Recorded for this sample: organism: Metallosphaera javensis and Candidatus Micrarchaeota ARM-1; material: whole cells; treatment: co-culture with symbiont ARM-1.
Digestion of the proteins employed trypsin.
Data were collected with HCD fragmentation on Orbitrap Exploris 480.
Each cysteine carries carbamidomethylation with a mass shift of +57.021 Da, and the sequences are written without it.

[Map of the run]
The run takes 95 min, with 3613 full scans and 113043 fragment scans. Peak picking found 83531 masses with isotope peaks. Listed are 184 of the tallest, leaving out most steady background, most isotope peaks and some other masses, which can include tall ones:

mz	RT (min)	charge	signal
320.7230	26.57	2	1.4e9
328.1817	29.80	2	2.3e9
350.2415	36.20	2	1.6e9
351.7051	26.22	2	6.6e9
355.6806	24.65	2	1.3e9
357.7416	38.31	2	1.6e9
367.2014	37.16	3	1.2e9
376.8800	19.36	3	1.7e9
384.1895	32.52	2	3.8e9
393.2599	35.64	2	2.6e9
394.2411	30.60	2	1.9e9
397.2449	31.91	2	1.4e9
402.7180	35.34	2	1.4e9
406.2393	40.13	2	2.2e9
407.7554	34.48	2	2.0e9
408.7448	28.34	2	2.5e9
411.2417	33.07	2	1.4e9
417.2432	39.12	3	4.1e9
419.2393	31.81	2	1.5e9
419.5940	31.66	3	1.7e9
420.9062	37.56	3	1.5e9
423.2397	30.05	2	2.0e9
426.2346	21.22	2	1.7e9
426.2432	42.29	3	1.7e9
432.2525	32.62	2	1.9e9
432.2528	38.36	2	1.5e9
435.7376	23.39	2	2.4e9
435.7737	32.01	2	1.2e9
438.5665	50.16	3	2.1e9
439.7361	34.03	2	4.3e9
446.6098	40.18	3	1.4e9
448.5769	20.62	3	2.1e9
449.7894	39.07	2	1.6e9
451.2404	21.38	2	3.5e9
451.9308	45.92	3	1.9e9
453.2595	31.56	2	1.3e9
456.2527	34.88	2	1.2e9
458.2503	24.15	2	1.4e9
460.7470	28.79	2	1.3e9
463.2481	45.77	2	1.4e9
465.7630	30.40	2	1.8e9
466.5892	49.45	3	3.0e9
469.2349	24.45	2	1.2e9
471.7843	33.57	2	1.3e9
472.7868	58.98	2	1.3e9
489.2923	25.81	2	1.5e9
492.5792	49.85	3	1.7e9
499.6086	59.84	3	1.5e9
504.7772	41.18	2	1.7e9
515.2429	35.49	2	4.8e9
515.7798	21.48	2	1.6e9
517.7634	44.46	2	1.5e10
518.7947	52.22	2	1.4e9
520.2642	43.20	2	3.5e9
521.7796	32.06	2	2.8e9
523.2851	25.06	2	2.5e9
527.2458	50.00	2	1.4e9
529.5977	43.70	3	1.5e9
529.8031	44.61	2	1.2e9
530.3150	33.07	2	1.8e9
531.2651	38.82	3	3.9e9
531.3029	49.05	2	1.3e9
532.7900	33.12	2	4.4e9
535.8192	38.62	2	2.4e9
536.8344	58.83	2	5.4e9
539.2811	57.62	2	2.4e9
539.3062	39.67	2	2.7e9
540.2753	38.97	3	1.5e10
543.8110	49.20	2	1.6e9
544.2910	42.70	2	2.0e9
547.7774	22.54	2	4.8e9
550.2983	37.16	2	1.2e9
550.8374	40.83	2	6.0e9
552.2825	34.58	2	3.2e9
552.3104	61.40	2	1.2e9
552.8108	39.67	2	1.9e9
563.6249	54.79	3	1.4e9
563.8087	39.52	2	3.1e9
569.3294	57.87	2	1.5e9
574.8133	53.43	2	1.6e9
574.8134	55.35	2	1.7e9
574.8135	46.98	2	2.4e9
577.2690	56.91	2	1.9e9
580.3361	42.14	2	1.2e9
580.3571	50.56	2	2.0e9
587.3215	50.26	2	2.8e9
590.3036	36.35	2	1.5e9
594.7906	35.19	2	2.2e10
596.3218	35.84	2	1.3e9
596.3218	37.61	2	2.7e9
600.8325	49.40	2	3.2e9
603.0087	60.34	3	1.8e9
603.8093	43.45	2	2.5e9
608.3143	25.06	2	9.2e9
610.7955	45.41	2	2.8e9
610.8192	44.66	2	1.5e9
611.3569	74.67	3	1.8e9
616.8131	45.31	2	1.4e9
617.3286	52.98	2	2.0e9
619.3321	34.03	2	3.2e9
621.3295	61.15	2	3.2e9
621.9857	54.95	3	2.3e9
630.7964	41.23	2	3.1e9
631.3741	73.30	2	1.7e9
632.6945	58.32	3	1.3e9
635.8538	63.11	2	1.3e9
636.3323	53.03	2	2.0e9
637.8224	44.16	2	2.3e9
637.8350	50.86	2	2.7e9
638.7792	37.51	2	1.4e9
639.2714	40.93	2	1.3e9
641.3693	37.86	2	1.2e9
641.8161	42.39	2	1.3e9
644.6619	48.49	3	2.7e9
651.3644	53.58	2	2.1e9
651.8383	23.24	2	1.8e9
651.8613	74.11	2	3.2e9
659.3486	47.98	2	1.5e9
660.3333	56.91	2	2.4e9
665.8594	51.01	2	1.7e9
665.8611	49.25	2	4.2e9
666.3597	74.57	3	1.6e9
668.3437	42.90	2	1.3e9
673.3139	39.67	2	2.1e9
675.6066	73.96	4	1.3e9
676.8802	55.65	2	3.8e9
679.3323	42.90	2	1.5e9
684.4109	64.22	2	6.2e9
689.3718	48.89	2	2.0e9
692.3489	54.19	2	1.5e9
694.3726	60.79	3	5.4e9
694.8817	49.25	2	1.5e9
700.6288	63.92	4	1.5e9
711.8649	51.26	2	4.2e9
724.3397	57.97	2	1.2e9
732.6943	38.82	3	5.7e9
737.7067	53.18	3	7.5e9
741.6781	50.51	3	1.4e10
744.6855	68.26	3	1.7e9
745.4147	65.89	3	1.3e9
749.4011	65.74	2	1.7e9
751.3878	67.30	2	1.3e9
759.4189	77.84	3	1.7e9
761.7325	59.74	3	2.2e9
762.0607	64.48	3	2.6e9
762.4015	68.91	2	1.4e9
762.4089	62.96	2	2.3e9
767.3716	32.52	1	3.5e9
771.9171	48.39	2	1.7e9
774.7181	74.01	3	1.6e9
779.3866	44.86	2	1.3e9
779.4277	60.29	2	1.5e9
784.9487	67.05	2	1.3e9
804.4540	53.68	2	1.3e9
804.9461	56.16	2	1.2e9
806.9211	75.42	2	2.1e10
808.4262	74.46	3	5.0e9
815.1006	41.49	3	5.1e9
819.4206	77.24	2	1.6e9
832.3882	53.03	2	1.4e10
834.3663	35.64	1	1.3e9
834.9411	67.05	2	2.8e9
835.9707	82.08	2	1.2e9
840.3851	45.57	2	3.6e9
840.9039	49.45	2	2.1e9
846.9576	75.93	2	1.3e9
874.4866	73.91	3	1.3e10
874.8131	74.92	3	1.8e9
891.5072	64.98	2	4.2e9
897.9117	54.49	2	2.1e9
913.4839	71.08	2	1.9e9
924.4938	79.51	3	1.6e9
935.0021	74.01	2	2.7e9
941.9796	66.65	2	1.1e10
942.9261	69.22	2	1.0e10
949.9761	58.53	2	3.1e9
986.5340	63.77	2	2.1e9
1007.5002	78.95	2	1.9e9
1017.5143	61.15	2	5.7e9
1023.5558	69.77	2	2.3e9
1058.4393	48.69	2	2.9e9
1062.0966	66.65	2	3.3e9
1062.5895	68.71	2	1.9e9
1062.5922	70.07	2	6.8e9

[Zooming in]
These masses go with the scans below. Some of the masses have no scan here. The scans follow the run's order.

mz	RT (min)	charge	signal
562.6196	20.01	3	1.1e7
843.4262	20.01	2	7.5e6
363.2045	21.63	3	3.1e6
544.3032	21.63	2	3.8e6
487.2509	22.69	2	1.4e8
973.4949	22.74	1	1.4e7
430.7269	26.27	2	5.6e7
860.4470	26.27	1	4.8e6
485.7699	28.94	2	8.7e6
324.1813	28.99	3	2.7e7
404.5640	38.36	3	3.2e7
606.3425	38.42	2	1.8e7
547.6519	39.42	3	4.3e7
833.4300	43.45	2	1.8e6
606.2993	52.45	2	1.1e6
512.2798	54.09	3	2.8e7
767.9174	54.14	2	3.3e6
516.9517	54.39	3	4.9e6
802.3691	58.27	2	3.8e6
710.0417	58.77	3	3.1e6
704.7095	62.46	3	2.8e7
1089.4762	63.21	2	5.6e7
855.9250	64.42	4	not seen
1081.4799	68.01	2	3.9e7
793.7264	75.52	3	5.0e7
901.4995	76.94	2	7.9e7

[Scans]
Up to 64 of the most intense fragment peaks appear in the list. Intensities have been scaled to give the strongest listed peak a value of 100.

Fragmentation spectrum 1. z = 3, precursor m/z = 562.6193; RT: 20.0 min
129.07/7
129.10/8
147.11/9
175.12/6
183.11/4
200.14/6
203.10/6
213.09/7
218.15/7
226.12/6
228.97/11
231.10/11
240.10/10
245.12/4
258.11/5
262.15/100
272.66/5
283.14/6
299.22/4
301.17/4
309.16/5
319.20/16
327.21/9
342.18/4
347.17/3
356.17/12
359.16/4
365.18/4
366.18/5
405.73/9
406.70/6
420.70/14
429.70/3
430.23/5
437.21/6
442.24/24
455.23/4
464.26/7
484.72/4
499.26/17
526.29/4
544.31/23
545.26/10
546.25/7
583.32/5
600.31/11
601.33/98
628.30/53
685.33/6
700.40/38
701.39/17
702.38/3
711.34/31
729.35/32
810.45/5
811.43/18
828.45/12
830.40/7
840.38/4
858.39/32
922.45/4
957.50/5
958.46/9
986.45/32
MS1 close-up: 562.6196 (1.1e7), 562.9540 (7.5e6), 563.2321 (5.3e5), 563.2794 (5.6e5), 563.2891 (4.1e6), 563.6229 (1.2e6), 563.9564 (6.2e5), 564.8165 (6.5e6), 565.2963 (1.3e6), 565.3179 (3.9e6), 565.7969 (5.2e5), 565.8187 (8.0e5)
Annotated peaks: y6 at 601.33 | b6 at 628.30 | y7 at 700.40 | b9 at 986.45 | b8 at 858.39 | b7 at 729.35 | b7-H2O at 711.34 | b4 at 442.24 | y5 at 544.31 | y8-NH3 at 811.43 | b5 at 499.26 | y3 at 319.20 | b8-H2O(2+) at 420.70 | b7-H2O(2+) at 356.17 | y8 at 828.45 | internal ET at 231.10 | a6 at 600.31 | internal EQ-H2O at 240.10 | y8-H2O(2+) at 405.73 | b3 at 327.21 | a9 at 958.46 | y1 at 147.11 | y1-H2O at 129.10 | a8 at 830.40 | y2 at 218.15 | internal ET-H2O at 213.09 | internal PQ at 226.12 | internal GPQ at 283.14 | internal ET-CO at 203.10 | y2-H2O at 200.14 | y9 at 957.50 | y5(2+) at 272.66 | y8-H2O at 810.45 | y4-NH3 at 430.23 | y6-H2O at 583.32 | internal EQ at 258.11 | b8-H2O at 840.38 | internal TEQ at 359.16 | b9-H2O(2+) at 484.72 | a3 at 299.22 | b7(2+) at 365.18 | y6(2+) at 301.17 | b8(2+) at 429.70
Sequence: RAVDGETEQVGPQTAK
Probability: 0.99

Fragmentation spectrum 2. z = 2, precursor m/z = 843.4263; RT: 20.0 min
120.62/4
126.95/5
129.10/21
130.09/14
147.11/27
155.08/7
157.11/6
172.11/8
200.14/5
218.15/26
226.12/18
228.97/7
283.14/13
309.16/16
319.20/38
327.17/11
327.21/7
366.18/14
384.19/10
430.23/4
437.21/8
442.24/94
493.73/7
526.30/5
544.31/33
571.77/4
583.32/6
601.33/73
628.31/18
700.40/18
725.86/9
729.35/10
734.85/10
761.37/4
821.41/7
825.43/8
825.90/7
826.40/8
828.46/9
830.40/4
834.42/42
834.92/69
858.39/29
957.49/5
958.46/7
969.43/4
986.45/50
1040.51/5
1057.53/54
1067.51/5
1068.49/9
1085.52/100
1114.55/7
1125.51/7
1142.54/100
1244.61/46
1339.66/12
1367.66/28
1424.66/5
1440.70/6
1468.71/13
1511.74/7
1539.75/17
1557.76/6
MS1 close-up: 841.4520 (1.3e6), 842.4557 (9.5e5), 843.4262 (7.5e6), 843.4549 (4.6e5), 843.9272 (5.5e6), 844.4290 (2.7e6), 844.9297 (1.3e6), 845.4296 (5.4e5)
Same neutral mass as scan 1, at another charge and at about the same time. Shared peaks include scan 1's y1, y2, y3, y5, y6, y7, y8 and y9.
Annotated peaks: b10 at 1085.52 | b11 at 1142.54 | b4 at 442.24 | y6 at 601.33 | precursor-NH3(2+) at 834.92 | a10 at 1057.53 | b9 at 986.45 | y12 at 1244.61 | precursor-H2O(2+) at 834.42 | y3 at 319.20 | y5 at 544.31 | b8 at 858.39 | b13 at 1367.66 | y1 at 147.11 | y2 at 218.15 | y1-H2O at 129.10 | y7 at 700.40 | internal PQ at 226.12 | b6 at 628.31 | b15 at 1539.75 | internal PQT-H2O at 309.16 | y1-NH3 at 130.09 | internal GPQ at 283.14 | b14 at 1468.71 | a13 at 1339.66 | internal PQT at 327.17 | internal GPQT at 384.19 | b7 at 729.35 | b14(2+) at 734.85 | b10-NH3 at 1068.49 | y8 at 828.46 | b9(2+) at 493.73 | internal GP at 155.08 | a9 at 958.46 | b11-NH3 at 1125.51 | a11 at 1114.55 | b3 at 327.21 | y15-H2O at 1511.74 | y14-H2O at 1440.70 | y6-H2O at 583.32 | y5-H2O at 526.30 | y9 at 957.49 | b10-H2O at 1067.51 | y2-H2O at 200.14 | b9-NH3 at 969.43 | y4-NH3 at 430.23 | b11(2+) at 571.77 | a8 at 830.40 | b15-H2O(2+) at 761.37
Sequence: RAVDGETEQVGPQTAK
Probability: 0.99

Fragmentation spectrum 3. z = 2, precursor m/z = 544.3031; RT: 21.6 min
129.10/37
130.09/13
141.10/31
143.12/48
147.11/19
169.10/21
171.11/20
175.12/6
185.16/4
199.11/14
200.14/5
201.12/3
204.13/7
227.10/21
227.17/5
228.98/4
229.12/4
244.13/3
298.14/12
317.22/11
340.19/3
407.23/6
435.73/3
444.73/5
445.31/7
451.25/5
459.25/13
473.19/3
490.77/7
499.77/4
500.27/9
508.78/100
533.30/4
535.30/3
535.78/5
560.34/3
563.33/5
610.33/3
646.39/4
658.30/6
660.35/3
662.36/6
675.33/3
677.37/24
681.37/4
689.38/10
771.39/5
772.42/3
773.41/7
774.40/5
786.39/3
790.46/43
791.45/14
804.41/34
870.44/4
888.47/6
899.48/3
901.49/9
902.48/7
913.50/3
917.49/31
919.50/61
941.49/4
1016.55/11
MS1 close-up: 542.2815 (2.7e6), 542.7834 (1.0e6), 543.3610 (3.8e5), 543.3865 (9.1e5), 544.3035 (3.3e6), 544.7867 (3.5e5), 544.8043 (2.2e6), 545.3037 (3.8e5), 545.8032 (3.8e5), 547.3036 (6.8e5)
Annotated peaks: y9(2+) at 508.78 | a2 at 143.12 | y1-H2O at 129.10 | y7 at 804.41 | y8 at 917.49 | b2 at 171.11 | y1 at 147.11 | y8(2+) at 459.25 | y1-NH3 at 130.09 | y3 at 317.22 | y6 at 689.38 | y9-NH3(2+) at 500.27 | y4 at 445.31 | b7 at 771.39 | internal ID at 229.12 | b9 at 941.49 | precursor-H2O(2+) at 535.30 | a9 at 913.50 | y8-H2O at 899.48 | y5 at 560.34 | internal DK at 244.13 | internal ID-CO at 201.12 | y7-H2O at 786.39
Sequence: AVIDEDKGIK
Probability: 0.99

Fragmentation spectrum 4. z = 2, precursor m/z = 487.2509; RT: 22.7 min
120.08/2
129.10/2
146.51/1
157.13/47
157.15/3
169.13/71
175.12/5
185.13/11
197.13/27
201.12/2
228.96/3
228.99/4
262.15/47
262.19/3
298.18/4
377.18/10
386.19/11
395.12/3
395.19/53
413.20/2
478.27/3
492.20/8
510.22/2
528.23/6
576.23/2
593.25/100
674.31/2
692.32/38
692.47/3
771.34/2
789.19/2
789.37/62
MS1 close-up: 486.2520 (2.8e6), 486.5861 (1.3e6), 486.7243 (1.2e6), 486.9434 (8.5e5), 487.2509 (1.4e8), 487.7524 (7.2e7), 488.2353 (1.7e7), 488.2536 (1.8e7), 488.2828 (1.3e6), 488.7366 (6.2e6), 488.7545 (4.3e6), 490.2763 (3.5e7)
Annotated peaks: y5 at 593.25 | internal PV-CO at 169.13 | y7 at 789.37 | y7(2+) at 395.19 | a2 at 157.13 | y2 at 262.15 | y6 at 692.32 | internal PV at 197.13 | y7-H2O(2+) at 386.19 | b2 at 185.13 | y3 at 377.18 | y4 at 492.20 | internal PVTDD at 528.23 | y1 at 175.12 | internal PVT at 298.18 | internal VT at 201.12 | y6-H2O at 674.31 | internal PVTD at 413.20 | y5-NH3 at 576.23
Sequence: AIPVTDDSR
Probability: 0.99

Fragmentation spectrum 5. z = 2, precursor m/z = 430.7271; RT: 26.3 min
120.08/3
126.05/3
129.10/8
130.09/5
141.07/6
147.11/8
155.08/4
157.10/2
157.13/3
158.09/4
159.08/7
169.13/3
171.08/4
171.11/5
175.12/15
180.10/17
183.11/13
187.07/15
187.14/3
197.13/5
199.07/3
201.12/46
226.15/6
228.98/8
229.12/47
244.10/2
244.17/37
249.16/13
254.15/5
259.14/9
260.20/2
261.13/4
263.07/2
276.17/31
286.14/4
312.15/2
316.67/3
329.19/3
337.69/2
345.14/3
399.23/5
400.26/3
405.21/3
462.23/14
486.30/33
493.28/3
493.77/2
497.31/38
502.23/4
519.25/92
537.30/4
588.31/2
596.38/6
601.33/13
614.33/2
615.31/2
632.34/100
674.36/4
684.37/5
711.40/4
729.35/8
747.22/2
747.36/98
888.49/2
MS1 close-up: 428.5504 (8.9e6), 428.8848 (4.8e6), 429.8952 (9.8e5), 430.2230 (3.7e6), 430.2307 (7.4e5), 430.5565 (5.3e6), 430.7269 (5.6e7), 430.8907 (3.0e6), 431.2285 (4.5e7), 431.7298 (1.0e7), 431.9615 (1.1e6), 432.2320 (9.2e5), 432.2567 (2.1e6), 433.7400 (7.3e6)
Annotated peaks: y6 at 632.34 | y7 at 747.36 | y5 at 519.25 | b2 at 229.12 | a2 at 201.12 | y2 at 276.17 | internal GE at 187.07 | y1 at 175.12 | y4 at 462.23 | y2-NH3 at 259.14 | y7-H2O at 729.35 | internal GE-CO at 159.08 | internal LG at 171.11 | y5-NH3 at 502.23 | internal DLG at 286.14 | y1-NH3 at 158.09 | y3 at 405.21 | internal GGET at 345.14 | y6(2+) at 316.67 | y6-NH3 at 615.31 | y6-H2O at 614.33
Sequence: IDLGGETR
Probability: 0.99

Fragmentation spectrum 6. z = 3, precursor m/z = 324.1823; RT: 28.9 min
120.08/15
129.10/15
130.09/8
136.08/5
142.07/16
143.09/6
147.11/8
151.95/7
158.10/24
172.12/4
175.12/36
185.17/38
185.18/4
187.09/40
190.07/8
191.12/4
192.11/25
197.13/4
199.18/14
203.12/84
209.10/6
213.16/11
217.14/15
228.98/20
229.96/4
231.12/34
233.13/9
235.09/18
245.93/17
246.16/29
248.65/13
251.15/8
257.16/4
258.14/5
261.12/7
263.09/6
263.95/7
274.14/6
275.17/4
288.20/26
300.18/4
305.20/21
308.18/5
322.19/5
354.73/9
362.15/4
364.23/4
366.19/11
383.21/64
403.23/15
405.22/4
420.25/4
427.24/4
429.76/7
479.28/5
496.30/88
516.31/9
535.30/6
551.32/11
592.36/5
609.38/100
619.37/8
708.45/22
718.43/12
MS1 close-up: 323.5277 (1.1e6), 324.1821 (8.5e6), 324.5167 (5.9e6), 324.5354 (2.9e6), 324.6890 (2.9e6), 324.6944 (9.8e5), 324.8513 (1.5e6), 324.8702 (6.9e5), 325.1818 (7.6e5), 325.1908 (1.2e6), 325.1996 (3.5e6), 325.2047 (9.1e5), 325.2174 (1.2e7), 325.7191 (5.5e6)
Annotated peaks: y5 at 609.38 | y4 at 496.30 | internal MV-CO at 203.12 | y3 at 383.21 | internal VI-CO at 185.17 | y1 at 175.12 | internal MV at 231.12 | y2 at 246.16 | y3(2+) at 192.11 | y6 at 708.45 | y5(2+) at 305.20 | a2 at 235.09 | y4(2+) at 248.65 | y3-NH3 at 366.19 | internal VI at 213.16 | y6(2+) at 354.73 | internal IH at 251.15 | b2 at 263.09 | internal HA at 209.10 | y4-NH3 at 479.28 | y5-NH3 at 592.36 | b3 at 362.15 | internal IIH at 364.23 | y7(2+) at 420.25
Sequence: MMVIIHAR
Probability: 0.99

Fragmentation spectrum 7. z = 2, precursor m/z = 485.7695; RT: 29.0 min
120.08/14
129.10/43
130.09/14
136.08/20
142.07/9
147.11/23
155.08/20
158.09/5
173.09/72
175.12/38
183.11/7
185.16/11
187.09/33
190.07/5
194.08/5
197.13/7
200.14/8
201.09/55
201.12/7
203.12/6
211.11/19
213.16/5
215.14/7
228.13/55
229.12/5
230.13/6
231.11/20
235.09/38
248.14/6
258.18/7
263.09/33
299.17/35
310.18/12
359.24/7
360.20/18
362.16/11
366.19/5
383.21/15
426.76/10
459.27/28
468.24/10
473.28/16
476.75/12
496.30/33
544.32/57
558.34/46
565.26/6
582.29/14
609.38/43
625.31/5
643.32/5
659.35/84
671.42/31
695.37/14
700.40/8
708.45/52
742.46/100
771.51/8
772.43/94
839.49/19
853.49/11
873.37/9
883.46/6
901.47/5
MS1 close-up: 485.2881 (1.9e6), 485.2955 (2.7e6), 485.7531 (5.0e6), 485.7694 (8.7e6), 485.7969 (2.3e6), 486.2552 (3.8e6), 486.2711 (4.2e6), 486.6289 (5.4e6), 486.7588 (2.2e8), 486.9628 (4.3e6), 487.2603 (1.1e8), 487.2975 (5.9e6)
Same neutral mass as scan 6, in a different charge state and at about the same time. Recurring here: scan 6's b2, b3, y1, y3, y4, y5 and y6.
Annotated peaks: y6 at 708.45 | y5 at 609.38 | a2 at 235.09 | y1 at 175.12 | b2 at 263.09 | y4 at 496.30 | y7 at 839.49 | y3 at 383.21 | b3 at 362.16 | y3-NH3 at 366.19 | y1-NH3 at 158.09
Sequence: MMVIIHAR
Probability: 0.99

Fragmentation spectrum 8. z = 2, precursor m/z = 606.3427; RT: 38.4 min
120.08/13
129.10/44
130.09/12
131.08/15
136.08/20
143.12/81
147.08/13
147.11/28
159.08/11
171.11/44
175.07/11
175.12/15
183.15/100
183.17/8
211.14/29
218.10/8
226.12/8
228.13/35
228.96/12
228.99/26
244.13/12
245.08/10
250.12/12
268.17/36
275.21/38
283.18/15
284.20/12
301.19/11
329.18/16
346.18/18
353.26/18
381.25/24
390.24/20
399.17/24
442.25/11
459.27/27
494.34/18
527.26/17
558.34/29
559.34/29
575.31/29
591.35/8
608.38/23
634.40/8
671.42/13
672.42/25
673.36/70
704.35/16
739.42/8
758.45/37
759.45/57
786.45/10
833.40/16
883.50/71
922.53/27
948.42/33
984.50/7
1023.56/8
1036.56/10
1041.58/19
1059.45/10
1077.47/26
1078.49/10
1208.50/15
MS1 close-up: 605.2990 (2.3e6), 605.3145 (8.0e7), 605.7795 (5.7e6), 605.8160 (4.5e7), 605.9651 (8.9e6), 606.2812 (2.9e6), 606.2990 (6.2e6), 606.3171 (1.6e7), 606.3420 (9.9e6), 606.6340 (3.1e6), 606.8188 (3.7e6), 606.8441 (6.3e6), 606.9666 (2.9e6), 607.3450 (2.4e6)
Annotated peaks: a2 at 143.12 | y7 at 883.50 | y5 at 673.36 | y1-H2O at 129.10 | b2 at 171.11 | y2 at 275.21 | b3 at 228.13 | y1 at 147.11 | internal PWD at 399.17 | y3 at 390.24 | y9 at 1041.58 | internal PWDK at 527.26 | b4 at 329.18 | y1-NH3 at 130.09 | a4 at 301.19 | y7(2+) at 442.25 | y6 at 786.45 | y9-H2O at 1023.56
Sequence: GLGTPLPWDKK
Probability: 0.99

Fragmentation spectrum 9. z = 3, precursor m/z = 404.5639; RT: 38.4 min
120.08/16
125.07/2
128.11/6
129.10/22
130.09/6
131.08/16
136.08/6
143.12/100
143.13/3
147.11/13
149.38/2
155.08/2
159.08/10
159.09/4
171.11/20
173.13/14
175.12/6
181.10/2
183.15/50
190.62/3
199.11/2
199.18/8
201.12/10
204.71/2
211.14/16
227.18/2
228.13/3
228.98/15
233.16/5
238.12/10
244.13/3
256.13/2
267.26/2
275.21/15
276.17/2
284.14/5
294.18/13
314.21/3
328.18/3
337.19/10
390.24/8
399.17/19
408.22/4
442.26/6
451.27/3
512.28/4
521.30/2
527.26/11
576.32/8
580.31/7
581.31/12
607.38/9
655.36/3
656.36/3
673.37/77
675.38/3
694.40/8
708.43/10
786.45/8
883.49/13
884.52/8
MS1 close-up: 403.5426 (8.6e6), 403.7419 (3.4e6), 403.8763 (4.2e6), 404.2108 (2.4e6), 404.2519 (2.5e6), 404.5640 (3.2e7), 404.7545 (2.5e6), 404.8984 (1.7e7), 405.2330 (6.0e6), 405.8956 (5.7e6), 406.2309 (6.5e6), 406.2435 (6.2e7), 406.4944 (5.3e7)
The same neutral mass as scan 8, at another charge and at about the same time. The peaks in common include scan 8's b2, b3, y1, y2, y3, y5, y6 and y7(2+).
Annotated peaks: a2 at 143.12 | y5 at 673.37 | internal PL-CO at 183.15 | y1-H2O at 129.10 | b2 at 171.11 | internal PWD at 399.17 | internal PL at 211.14 | internal GT-CO at 131.08 | y2 at 275.21 | y1 at 147.11 | internal PWDK at 527.26 | internal GT at 159.08 | y5(2+) at 337.19 | y6 at 786.45 | y4 at 576.32 | y3 at 390.24 | y1-NH3 at 130.09 | y7(2+) at 442.26 | b5-H2O at 408.22 | imm(W) at 159.09 | y9-H2O(2+) at 512.28 | y5-H2O(2+) at 328.18 | internal DK at 244.13 | y5-H2O at 655.36 | b3 at 228.13 | b6-H2O at 521.30 | internal TP-H2O at 181.10 | internal TP at 199.11
Sequence: GLGTPLPWDKK
Probability: 0.99

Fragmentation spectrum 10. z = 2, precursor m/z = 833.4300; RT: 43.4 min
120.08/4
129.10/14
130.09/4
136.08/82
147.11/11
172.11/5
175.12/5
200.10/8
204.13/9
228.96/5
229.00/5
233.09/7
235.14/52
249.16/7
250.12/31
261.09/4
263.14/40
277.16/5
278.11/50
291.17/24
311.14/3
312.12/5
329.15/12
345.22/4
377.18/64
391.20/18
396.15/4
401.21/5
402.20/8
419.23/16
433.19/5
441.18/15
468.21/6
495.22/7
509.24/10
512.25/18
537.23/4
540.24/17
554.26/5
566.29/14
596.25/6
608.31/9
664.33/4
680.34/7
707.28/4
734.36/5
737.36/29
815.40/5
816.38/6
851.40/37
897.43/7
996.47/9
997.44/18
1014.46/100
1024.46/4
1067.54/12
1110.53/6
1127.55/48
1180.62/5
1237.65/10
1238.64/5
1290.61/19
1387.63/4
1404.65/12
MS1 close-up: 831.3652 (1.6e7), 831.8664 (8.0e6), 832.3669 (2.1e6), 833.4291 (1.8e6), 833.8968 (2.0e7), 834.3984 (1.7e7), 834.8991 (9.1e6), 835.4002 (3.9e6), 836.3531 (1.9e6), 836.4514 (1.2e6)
Annotated peaks: imm(Y) at 136.08 | y1-H2O at 129.10 | y10 at 1067.54 | b3 at 329.15 | y1 at 147.11 | y12 at 1237.65 | b2 at 200.10 | y8 at 897.43 | b5-NH3 at 468.21 | b3-NH3 at 312.12 | a2 at 172.11 | y7 at 734.36 | y11 at 1180.62 | y1-NH3 at 130.09 | b3-H2O at 311.14
Sequence: QAEVGIAVYNSTDVAK selected as M+1
Probability: 0.80

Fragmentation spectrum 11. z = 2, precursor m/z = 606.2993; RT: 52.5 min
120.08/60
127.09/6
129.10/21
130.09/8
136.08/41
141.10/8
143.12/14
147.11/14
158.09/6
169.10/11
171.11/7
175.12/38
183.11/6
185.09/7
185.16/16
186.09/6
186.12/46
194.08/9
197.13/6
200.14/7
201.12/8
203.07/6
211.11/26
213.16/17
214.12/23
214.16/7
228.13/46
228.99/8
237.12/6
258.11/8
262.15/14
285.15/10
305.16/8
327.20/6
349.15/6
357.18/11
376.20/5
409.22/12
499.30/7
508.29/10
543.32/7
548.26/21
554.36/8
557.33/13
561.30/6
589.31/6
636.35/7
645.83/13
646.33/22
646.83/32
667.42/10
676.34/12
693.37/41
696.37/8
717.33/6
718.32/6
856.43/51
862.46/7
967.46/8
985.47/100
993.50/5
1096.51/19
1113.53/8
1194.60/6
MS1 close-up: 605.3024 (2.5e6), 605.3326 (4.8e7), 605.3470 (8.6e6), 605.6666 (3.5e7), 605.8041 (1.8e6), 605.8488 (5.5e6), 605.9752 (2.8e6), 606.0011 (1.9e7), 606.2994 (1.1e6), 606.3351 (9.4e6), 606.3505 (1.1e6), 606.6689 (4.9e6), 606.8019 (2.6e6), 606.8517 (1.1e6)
Annotated peaks: imm(F) at 120.08 | y1-H2O at 129.10 | y1 at 147.11 | y5 at 557.33 | y1-NH3 at 130.09 | y8 at 862.46 | b2 at 203.07
Sequence: SDFGFTPAELK
Probability: 0.65

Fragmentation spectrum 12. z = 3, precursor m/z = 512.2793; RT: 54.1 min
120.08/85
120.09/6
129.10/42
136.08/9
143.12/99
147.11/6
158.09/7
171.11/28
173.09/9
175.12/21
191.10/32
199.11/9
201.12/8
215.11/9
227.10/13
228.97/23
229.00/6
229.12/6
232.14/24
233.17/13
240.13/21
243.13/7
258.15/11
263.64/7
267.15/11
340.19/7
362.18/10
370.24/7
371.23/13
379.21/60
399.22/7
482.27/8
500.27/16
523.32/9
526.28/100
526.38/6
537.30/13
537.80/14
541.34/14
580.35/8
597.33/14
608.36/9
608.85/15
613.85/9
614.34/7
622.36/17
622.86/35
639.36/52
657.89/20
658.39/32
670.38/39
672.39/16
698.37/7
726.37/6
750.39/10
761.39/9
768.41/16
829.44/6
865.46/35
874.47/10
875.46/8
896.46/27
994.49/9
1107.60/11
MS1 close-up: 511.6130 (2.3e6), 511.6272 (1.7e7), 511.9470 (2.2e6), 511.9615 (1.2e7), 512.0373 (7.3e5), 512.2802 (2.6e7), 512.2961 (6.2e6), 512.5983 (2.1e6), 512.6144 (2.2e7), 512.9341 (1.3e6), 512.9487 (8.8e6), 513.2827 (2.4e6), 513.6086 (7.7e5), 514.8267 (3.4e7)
Annotated peaks: y4 at 526.28 | a2 at 143.12 | imm(F) at 120.08 | y3 at 379.21 | y5 at 639.36 | b6 at 670.38 | y7 at 865.46 | b2 at 171.11 | b8 at 896.46 | y2 at 232.14 | internal EK-H2O at 240.13 | y1 at 175.12 | y6 at 768.41 | internal EKLE at 500.27 | b5 at 541.34 | internal EP at 227.10 | internal EKL at 371.23 | y9 at 1107.60 | internal EK at 258.15 | b7-NH3 at 750.39 | y3-NH3 at 362.18 | y8 at 994.49 | b5-H2O at 523.32 | y2-NH3 at 215.11 | internal EP-CO at 199.11 | internal VE-CO at 201.12 | y1-NH3 at 158.09 | y4(2+) at 263.64 | internal LE at 243.13 | internal LEP at 340.19 | internal VE at 229.12
Sequence: AVEKLEPELFFGR
Probability: 0.99

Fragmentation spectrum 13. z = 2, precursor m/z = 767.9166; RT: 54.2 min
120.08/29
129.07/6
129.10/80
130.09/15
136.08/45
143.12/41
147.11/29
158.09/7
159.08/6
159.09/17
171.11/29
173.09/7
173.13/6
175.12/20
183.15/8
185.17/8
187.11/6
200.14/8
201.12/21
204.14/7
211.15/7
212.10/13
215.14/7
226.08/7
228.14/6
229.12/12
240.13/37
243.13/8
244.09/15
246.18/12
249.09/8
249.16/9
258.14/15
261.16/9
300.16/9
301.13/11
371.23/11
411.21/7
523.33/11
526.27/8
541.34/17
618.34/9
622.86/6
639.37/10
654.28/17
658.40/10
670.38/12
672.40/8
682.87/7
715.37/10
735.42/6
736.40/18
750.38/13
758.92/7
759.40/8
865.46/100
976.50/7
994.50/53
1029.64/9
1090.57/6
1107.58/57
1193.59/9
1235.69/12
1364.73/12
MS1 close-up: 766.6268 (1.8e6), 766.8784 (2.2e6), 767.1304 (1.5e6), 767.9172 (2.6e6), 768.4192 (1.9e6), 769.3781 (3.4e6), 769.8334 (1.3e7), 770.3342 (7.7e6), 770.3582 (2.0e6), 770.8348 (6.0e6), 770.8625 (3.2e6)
Same neutral mass as scan 12, at another charge and at about the same time. The peaks in common include scan 12's b5, b6, y1, y4, y5, y7, y8 and y9.
Annotated peaks: y7 at 865.46 | y9 at 1107.58 | y8 at 994.50 | a2 at 143.12 | internal EK-H2O at 240.13 | imm(F) at 120.08 | b2 at 171.11 | internal VE-CO at 201.12 | y1 at 175.12 | b5 at 541.34 | internal EK at 258.14 | y6-H2O at 750.38 | y10 at 1235.69 | internal VE at 229.12 | b6 at 670.38 | y11 at 1364.73 | internal EKL at 371.23 | b5-H2O at 523.33 | y5 at 639.37 | internal LF at 261.16 | b3 at 300.16 | y10(2+) at 618.34 | internal LE at 243.13 | y4 at 526.27 | precursor-NH3(2+) at 759.40 | precursor-H2O(2+) at 758.92 | internal LE-CO at 215.14 | y1-NH3 at 158.09 | y8-H2O at 976.50 | y11(2+) at 682.87 | y9-NH3 at 1090.57
Sequence: AVEKLEPELFFGR
Probability: 0.99

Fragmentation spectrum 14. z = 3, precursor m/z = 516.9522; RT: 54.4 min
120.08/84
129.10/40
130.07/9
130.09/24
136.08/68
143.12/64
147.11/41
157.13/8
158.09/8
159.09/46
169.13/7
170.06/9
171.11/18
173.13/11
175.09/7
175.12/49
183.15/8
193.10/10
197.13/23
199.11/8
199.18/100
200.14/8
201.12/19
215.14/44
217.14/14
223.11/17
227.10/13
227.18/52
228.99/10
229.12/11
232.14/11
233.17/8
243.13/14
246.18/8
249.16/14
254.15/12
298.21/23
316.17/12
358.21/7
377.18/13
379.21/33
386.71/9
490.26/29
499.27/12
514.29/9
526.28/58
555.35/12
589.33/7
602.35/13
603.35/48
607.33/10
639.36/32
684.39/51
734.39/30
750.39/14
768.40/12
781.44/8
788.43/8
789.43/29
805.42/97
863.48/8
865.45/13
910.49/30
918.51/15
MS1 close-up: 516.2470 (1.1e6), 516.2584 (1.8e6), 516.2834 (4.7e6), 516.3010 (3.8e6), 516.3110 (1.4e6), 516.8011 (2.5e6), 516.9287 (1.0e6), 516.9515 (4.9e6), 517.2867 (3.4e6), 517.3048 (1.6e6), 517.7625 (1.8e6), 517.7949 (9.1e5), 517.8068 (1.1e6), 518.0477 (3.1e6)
Against scan 13, the neutral mass is about 14.02 Da heavier. The peaks in common include scan 13's b2, y1, y4, y5 and y7. Moved by the same mass: that scan's b5 to 555.35, b6 to 684.39.
Annotated peaks: imm(F) at 120.08 | a2 at 143.12 | y4 at 526.28 | b6 at 684.39 | y1 at 175.12 | y3 at 379.21 | y5 at 639.36 | b8 at 910.49 | b2 at 171.11 | y6-H2O at 750.39 | y7 at 865.45 | b5 at 555.35 | y6 at 768.40 | y2 at 232.14 | internal EK(me)LE at 514.29 | y1-NH3 at 158.09
Sequence: AVEK(me)LEPELFFGR
Probability: 0.65
Other contenders: AVE(me)KLEPELFFGR - 0.20

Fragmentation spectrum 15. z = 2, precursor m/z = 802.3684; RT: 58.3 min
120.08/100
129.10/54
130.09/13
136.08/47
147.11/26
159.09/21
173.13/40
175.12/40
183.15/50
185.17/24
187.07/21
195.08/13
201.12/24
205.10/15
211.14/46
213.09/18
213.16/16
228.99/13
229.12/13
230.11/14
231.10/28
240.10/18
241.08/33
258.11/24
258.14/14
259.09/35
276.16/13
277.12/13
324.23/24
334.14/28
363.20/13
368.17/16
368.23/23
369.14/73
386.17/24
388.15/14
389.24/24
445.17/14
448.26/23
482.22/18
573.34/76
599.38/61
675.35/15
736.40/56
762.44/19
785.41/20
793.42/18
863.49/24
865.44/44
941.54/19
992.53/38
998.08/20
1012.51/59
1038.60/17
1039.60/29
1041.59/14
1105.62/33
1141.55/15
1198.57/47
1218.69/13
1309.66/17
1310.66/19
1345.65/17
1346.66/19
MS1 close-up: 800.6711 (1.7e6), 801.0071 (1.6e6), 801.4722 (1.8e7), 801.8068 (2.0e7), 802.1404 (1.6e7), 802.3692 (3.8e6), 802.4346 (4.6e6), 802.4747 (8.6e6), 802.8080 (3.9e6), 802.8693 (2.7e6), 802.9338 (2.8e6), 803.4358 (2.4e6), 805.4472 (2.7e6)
Annotated peaks: imm(F) at 120.08 | y5 at 573.34 | y8 at 1012.51 | y6 at 736.40 | y10 at 1198.57 | imm(Y) at 136.08 | y7 at 865.44 | y1 at 175.12 | b2 at 259.09 | b2-H2O at 241.08 | internal EFG at 334.14 | a2 at 231.10 | y11 at 1345.65 | y9 at 1141.55 | b4-H2O at 445.17 | b3-H2O at 388.15 | y3 at 363.20
Sequence: EEFGEFEYPITSR
Probability: 0.99

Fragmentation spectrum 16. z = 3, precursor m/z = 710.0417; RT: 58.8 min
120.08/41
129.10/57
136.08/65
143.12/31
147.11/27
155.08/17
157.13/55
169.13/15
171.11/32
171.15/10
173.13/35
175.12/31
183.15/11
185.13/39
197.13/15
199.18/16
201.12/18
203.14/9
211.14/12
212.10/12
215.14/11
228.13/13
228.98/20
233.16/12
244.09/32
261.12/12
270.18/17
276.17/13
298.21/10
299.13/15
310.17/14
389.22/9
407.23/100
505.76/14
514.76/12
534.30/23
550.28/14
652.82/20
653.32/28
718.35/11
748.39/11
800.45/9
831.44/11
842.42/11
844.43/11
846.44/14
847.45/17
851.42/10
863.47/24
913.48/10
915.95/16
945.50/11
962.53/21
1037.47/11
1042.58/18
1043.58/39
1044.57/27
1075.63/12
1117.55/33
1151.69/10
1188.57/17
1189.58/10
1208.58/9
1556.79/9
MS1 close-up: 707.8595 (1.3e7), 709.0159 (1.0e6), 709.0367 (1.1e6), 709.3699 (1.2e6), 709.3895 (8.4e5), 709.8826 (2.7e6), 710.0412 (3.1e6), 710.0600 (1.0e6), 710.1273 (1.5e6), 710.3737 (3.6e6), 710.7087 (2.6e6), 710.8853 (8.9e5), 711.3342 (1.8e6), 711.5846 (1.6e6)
Annotated peaks: imm(Y) at 136.08 | a2 at 157.13 | imm(F) at 120.08 | b2 at 185.13 | y1 at 175.12 | y7 at 863.47 | y4 at 534.30 | y8 at 962.53 | y15(2+) at 915.95 | y7-NH3 at 846.44 | y9 at 1075.63 | y14(2+) at 842.42 | b3 at 298.21
Sequence: AILFDYDNTLVNSKP(ox)VFR
Probability: 0.40

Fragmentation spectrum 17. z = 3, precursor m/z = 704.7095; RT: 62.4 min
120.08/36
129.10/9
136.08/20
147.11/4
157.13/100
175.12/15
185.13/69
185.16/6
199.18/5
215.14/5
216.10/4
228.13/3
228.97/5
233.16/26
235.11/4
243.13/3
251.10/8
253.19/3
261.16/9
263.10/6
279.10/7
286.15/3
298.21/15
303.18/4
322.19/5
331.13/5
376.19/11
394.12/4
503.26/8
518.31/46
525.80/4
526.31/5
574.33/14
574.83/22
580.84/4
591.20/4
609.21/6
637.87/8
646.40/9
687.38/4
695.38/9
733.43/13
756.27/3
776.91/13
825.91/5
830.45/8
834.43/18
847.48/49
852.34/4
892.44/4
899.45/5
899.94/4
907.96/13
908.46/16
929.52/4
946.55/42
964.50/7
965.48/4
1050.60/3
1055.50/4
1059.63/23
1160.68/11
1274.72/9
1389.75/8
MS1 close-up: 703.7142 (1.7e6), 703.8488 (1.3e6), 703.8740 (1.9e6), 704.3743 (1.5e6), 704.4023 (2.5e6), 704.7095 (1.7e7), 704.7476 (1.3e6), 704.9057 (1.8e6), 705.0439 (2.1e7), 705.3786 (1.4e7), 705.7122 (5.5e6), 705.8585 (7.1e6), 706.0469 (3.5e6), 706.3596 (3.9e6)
Annotated peaks: a2 at 157.13 | b2 at 185.13 | y7 at 847.48 | y4 at 518.31 | y8 at 946.55 | imm(F) at 120.08 | internal LF-CO at 233.16 | y9 at 1059.63 | imm(Y) at 136.08 | y14(2+) at 834.43 | y15(2+) 13C at 908.46 | b3 at 298.21 | y1 at 175.12 | y15(2+) at 907.96 | y13(2+) at 776.91 | y6 at 733.43 | internal LFD at 376.19 | y10 at 1160.68 | y5 at 646.40 | internal LF at 261.16 | y11 at 1274.72 | y12(2+) at 695.38 | y7-NH3 at 830.45 | y11(2+) at 637.87 | internal DY-CO at 251.10 | y12 at 1389.75 | y16(2+) at 964.50 | internal DY at 279.10 | internal FD at 263.10 | y2 at 322.19 | y14-NH3(2+) at 825.91 | internal TL at 215.14 | internal DNT at 331.13 | y8-NH3 at 929.52 | internal DYD at 394.12 | y10(2+) at 580.84 | internal FD-CO at 235.11 | internal NT at 216.10
Sequence: AILFDYDNTLVNSKPVFR
Probability: 0.99

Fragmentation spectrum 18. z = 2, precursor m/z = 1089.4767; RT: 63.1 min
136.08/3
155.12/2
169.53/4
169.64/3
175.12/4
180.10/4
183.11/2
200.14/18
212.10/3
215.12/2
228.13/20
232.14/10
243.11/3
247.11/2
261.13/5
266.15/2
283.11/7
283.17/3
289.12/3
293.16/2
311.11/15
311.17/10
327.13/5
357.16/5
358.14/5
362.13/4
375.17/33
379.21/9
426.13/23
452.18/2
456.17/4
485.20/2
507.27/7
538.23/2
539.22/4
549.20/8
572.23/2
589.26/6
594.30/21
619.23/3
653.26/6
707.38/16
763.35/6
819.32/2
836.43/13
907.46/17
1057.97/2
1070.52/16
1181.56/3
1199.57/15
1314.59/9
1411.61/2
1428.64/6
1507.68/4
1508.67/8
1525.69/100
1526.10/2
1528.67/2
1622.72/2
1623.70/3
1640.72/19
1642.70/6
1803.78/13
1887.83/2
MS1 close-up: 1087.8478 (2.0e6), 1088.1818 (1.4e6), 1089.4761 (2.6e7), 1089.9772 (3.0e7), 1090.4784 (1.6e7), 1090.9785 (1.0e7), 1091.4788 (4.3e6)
Annotated peaks: y13 at 1525.69 | b3 at 375.17 | internal M(ox)YD at 426.13 | y5 at 594.30 | b2 at 228.13 | y14 at 1640.72 | a2 at 200.14 | y8 at 907.46 | y9 at 1070.52 | y6 at 707.38 | internal M(ox)Y at 311.11 | y10 at 1199.57 | y15 at 1803.78 | y7 at 836.43 | y2 at 232.14 | b3-CH4SO at 311.17 | y11 at 1314.59 | y3 at 379.21 | y13-NH3 at 1508.67 | internal M(ox)Y-CO at 283.11 | y4 at 507.27 | y12 at 1428.64 | b5 at 653.26 | b5-CH4SO at 589.26 | y13(2+) at 763.35 | b3-NH3 at 358.14 | b3-H2O at 357.16 | internal LM(ox) at 261.13 | internal DPN at 327.13 | y1 at 175.12 | internal PNDE at 456.17 | y13-H2O at 1507.68 | internal LM(ox)YD at 539.22 | y14-NH3 at 1623.70 | imm(Y) at 136.08 | y10-H2O at 1181.56 | internal PN at 212.10 | b4 at 538.23 | y12-NH3 at 1411.61
Sequence: NLM(ox)YDPNDEYAELSQFGR
Probability: 0.90
Other contenders: NLM(ox)YDPNDEYAEISQFGR - 0.10

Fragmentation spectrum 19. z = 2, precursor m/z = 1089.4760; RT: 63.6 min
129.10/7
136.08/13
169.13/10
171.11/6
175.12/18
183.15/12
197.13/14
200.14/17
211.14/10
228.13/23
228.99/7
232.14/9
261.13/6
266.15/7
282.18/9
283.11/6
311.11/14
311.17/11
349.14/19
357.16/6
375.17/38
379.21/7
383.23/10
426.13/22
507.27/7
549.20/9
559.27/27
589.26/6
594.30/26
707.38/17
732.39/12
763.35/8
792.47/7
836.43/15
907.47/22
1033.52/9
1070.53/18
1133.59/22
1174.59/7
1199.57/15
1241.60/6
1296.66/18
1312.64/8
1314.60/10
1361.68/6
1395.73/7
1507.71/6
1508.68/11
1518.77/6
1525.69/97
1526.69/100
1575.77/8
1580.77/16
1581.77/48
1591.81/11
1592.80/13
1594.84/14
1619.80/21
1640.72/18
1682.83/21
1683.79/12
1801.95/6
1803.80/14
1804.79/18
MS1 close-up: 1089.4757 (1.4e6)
The same precursor as scan 18 and at about the same time. Recurring here: scan 18's y8, y9, y10, y11, y13, y13(2+), y14 and y15.
Annotated peaks: y13 13C at 1526.69 | y13 at 1525.69 | b3 at 375.17 | y5 at 594.30 | b2 at 228.13 | y8 at 907.47 | internal M(ox)YD at 426.13 | y15 13C at 1804.79 | y14 at 1640.72 | y9 at 1070.53 | y1 at 175.12 | a2 at 200.14 | y6 at 707.38 | y7 at 836.43 | y10 at 1199.57 | y15 at 1803.80 | internal M(ox)Y at 311.11 | imm(Y) at 136.08 | b3-CH4SO at 311.17 | y13-NH3 at 1508.68 | y11 at 1314.60 | y2 at 232.14 | y13(2+) at 763.35 | y3 at 379.21 | y4 at 507.27 | b3-H2O at 357.16 | b5-CH4SO at 589.26 | internal M(ox)Y-CO at 283.11 | internal LM(ox) at 261.13
Sequence: NLM(ox)YDPNDEYAELSQFGR
Probability: 0.90
Other contenders: NLM(ox)YDPNDEYAEISQFGR - 0.10

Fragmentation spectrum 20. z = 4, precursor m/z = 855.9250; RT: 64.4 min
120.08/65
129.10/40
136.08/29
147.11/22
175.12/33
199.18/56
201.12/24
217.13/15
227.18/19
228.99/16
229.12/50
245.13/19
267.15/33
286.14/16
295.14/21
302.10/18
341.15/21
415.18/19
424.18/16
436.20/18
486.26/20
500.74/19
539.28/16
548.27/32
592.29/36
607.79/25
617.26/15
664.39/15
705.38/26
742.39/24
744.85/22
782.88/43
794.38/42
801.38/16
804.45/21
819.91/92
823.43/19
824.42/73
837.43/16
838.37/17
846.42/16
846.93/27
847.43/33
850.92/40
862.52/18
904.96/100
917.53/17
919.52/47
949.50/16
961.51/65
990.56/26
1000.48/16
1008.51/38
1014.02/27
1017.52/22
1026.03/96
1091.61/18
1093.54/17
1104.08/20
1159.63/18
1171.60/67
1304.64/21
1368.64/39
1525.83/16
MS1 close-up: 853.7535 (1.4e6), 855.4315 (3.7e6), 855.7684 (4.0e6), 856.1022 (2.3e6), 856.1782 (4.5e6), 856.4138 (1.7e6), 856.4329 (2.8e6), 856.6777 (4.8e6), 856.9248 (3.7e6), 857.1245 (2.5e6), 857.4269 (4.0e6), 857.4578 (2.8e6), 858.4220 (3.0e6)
Annotated peaks: imm(F) at 120.08 | y9 at 919.52 | b14(2+) at 794.38 | b15(2+) at 850.92 | y1-H2O at 129.10 | b4 at 548.27 | imm(Y) at 136.08 | y10 at 990.56 | y1 at 147.11 | b13(2+) at 744.85 | y11 at 1091.61 | y5 at 539.28
Sequence: RYPMPGDKADEEVVIPAGDTGMTAGPILSTFGK
Probability: 0.90

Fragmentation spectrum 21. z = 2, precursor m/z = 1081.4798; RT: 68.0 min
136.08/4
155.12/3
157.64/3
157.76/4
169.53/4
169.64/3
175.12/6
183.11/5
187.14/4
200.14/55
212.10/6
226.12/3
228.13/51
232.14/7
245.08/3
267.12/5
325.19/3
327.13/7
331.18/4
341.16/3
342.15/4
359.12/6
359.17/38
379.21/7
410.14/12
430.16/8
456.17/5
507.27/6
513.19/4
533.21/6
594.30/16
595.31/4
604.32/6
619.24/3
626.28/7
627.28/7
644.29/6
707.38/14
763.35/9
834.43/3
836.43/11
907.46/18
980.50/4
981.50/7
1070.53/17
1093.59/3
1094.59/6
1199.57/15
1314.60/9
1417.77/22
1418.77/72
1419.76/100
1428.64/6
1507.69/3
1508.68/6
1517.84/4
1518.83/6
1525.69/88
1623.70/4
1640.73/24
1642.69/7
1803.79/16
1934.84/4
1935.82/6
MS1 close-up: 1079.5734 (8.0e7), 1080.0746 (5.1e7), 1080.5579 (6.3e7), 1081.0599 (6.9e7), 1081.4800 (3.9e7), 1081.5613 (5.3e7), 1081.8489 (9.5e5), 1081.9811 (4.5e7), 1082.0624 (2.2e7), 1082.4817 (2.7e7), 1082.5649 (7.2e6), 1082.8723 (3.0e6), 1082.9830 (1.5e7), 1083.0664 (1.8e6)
Relative to scan 19, the neutral mass is about 15.99 Da lighter. Shared peaks include that scan's y8, y9, y10, y11, y13, y13(2+), y14 and y15. Moved by the same mass: scan 19's b3 to 359.17.
Annotated peaks: y13 at 1525.69 | a2 at 200.14 | b2 at 228.13 | b3 at 359.17 | y14 at 1640.73 | y8 at 907.46 | y9 at 1070.53 | y15 at 1803.79 | y5 at 594.30 | y10 at 1199.57 | y6 at 707.38 | internal MYD at 410.14 | y7 at 836.43 | y13(2+) at 763.35 | y11 at 1314.60 | y3 at 379.21 | internal DPN at 327.13 | y2 at 232.14 | y12 at 1428.64 | y13-NH3 at 1508.68 | y4 at 507.27 | internal PN at 212.10 | internal NDE at 359.12 | y1 at 175.12 | internal PNDE at 456.17 | b3-NH3 at 342.15 | imm(Y) at 136.08 | a3 at 331.18 | y14-NH3 at 1623.70 | internal DE at 245.08 | internal PNDEY at 619.24 | y13-H2O at 1507.69 | b3-H2O at 341.16
Sequence: NLMYDPNDEYAELSQFGR
Probability: 0.90
Other contenders: NLMYDPNDEYAEISQFGR - 0.10

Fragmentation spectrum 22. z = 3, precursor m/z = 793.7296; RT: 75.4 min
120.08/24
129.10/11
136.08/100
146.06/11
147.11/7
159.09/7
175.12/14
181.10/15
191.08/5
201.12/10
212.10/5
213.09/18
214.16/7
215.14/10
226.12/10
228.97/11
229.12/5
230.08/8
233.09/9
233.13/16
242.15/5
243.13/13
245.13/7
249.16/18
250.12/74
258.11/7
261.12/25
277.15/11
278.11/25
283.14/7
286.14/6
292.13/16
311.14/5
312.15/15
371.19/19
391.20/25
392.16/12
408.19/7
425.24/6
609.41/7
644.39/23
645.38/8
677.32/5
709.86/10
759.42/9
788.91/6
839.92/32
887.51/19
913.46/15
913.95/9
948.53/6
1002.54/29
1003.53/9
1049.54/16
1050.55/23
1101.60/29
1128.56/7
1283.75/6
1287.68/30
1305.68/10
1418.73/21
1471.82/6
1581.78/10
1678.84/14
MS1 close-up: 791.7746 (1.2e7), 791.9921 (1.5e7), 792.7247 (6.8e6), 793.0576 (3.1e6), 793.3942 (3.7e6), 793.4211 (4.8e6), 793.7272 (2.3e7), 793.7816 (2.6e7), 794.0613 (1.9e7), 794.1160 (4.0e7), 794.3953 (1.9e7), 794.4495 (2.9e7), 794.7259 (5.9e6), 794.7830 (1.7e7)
Annotated peaks: imm(Y) at 136.08 | a2 at 250.12 | y13(2+) at 839.92 | y10 at 1287.68 | y9 at 1101.60 | y8 at 1002.54 | b3 at 391.20 | internal PY at 261.12 | b2 at 278.11 | imm(F) at 120.08 | y5 at 644.39 | y11 at 1418.73 | y7 at 887.51 | internal YL-CO at 249.16 | internal PY-CO at 233.13 | y14(2+) at 913.46 | y13 at 1678.84 | y1 at 175.12 | internal YL at 277.15 | y11(2+) at 709.86 | y12 at 1581.78 | y6 at 759.42 | imm(W) at 159.09 | internal YF-CO at 283.14 | internal FP at 245.13 | internal YFP at 408.19 | internal YF at 311.14
Sequence: NYLYFPYMWVDKDWALVR
Probability: 0.90

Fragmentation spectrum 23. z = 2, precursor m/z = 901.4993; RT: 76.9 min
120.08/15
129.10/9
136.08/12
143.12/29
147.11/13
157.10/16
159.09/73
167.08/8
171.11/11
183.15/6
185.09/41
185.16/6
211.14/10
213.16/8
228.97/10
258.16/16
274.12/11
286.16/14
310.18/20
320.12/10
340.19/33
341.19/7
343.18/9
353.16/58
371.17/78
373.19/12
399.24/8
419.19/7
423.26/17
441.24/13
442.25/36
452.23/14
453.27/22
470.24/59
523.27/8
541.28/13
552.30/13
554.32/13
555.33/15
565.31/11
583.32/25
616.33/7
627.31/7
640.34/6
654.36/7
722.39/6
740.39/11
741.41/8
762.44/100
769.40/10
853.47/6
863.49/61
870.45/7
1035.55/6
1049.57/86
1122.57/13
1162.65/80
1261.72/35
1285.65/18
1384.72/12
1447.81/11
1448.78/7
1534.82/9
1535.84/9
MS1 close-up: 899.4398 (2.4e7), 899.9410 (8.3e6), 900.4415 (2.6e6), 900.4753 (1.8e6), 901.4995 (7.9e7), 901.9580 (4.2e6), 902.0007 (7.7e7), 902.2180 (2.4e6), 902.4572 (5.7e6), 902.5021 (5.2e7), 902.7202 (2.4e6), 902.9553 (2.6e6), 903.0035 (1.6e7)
Annotated peaks: y6 at 762.44 | y8 at 1049.57 | y9 at 1162.65 | internal PSW at 371.17 | imm(W) at 159.09 | y7 at 863.49 | internal VPSW at 470.24 | internal PSW-H2O at 353.16 | internal PS at 185.09 | y10 at 1261.72 | internal PLE at 340.19 | a2 at 143.12 | internal PSWVL at 583.32 | internal PLEI at 453.27 | y2 at 310.18 | y3 at 423.26 | internal WV-CO at 258.16 | internal PS-CO at 157.10 | internal WV at 286.16 | y1 at 147.11 | b5 at 541.28 | y4 at 552.30 | internal TPLE at 441.24 | imm(Y) at 136.08 | internal SWV at 373.19 | internal SW at 274.12 | y11 at 1447.81 | b2 at 171.11 | internal PSWVLW at 769.40 | internal PL at 211.14 | y1-H2O at 129.10 | y12 at 1534.82 | internal PS-H2O at 167.08 | b5-H2O at 523.27 | internal VL at 213.16 | internal WVL at 399.24 | internal PLEIY at 616.33 | b6 at 640.34 | internal PL-CO at 183.15 | internal VL-CO at 185.16
Sequence: AVPSWVLWTPLEIYK
Probability: 0.99

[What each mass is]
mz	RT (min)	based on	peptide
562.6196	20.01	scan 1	RAVDGETEQVGPQTAK
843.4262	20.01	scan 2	RAVDGETEQVGPQTAK
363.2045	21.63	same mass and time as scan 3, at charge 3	AVIDEDKGIK
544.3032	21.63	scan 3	AVIDEDKGIK
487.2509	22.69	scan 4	AIPVTDDSR
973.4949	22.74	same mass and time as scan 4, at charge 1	AIPVTDDSR
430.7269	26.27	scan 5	IDLGGETR
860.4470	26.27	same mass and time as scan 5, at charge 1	IDLGGETR
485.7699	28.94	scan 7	MMVIIHAR
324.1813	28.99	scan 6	MMVIIHAR
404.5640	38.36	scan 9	GLGTPLPWDKK
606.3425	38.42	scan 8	GLGTPLPWDKK
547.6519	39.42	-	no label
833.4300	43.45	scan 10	QAEVGIAVYNSTDVAK selected as M+1 (uncertain)
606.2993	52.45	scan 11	SDFGFTPAELK (uncertain)
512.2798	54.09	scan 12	AVEKLEPELFFGR
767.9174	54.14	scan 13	AVEKLEPELFFGR
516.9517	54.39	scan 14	AVEK(me)LEPELFFGR (site uncertain)
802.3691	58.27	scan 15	EEFGEFEYPITSR
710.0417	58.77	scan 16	AILFDYDNTLVNSKP(ox)VFR (only a guess)
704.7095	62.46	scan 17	AILFDYDNTLVNSKPVFR
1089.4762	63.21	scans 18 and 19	NLM(ox)YDPNDEYAELSQFGR
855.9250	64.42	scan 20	RYPMPGDKADEEVVIPAGDTGMTAGPILSTFGK
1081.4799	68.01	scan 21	NLMYDPNDEYAELSQFGR
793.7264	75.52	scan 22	NYLYFPYMWVDKDWALVR
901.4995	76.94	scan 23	AVPSWVLWTPLEIYK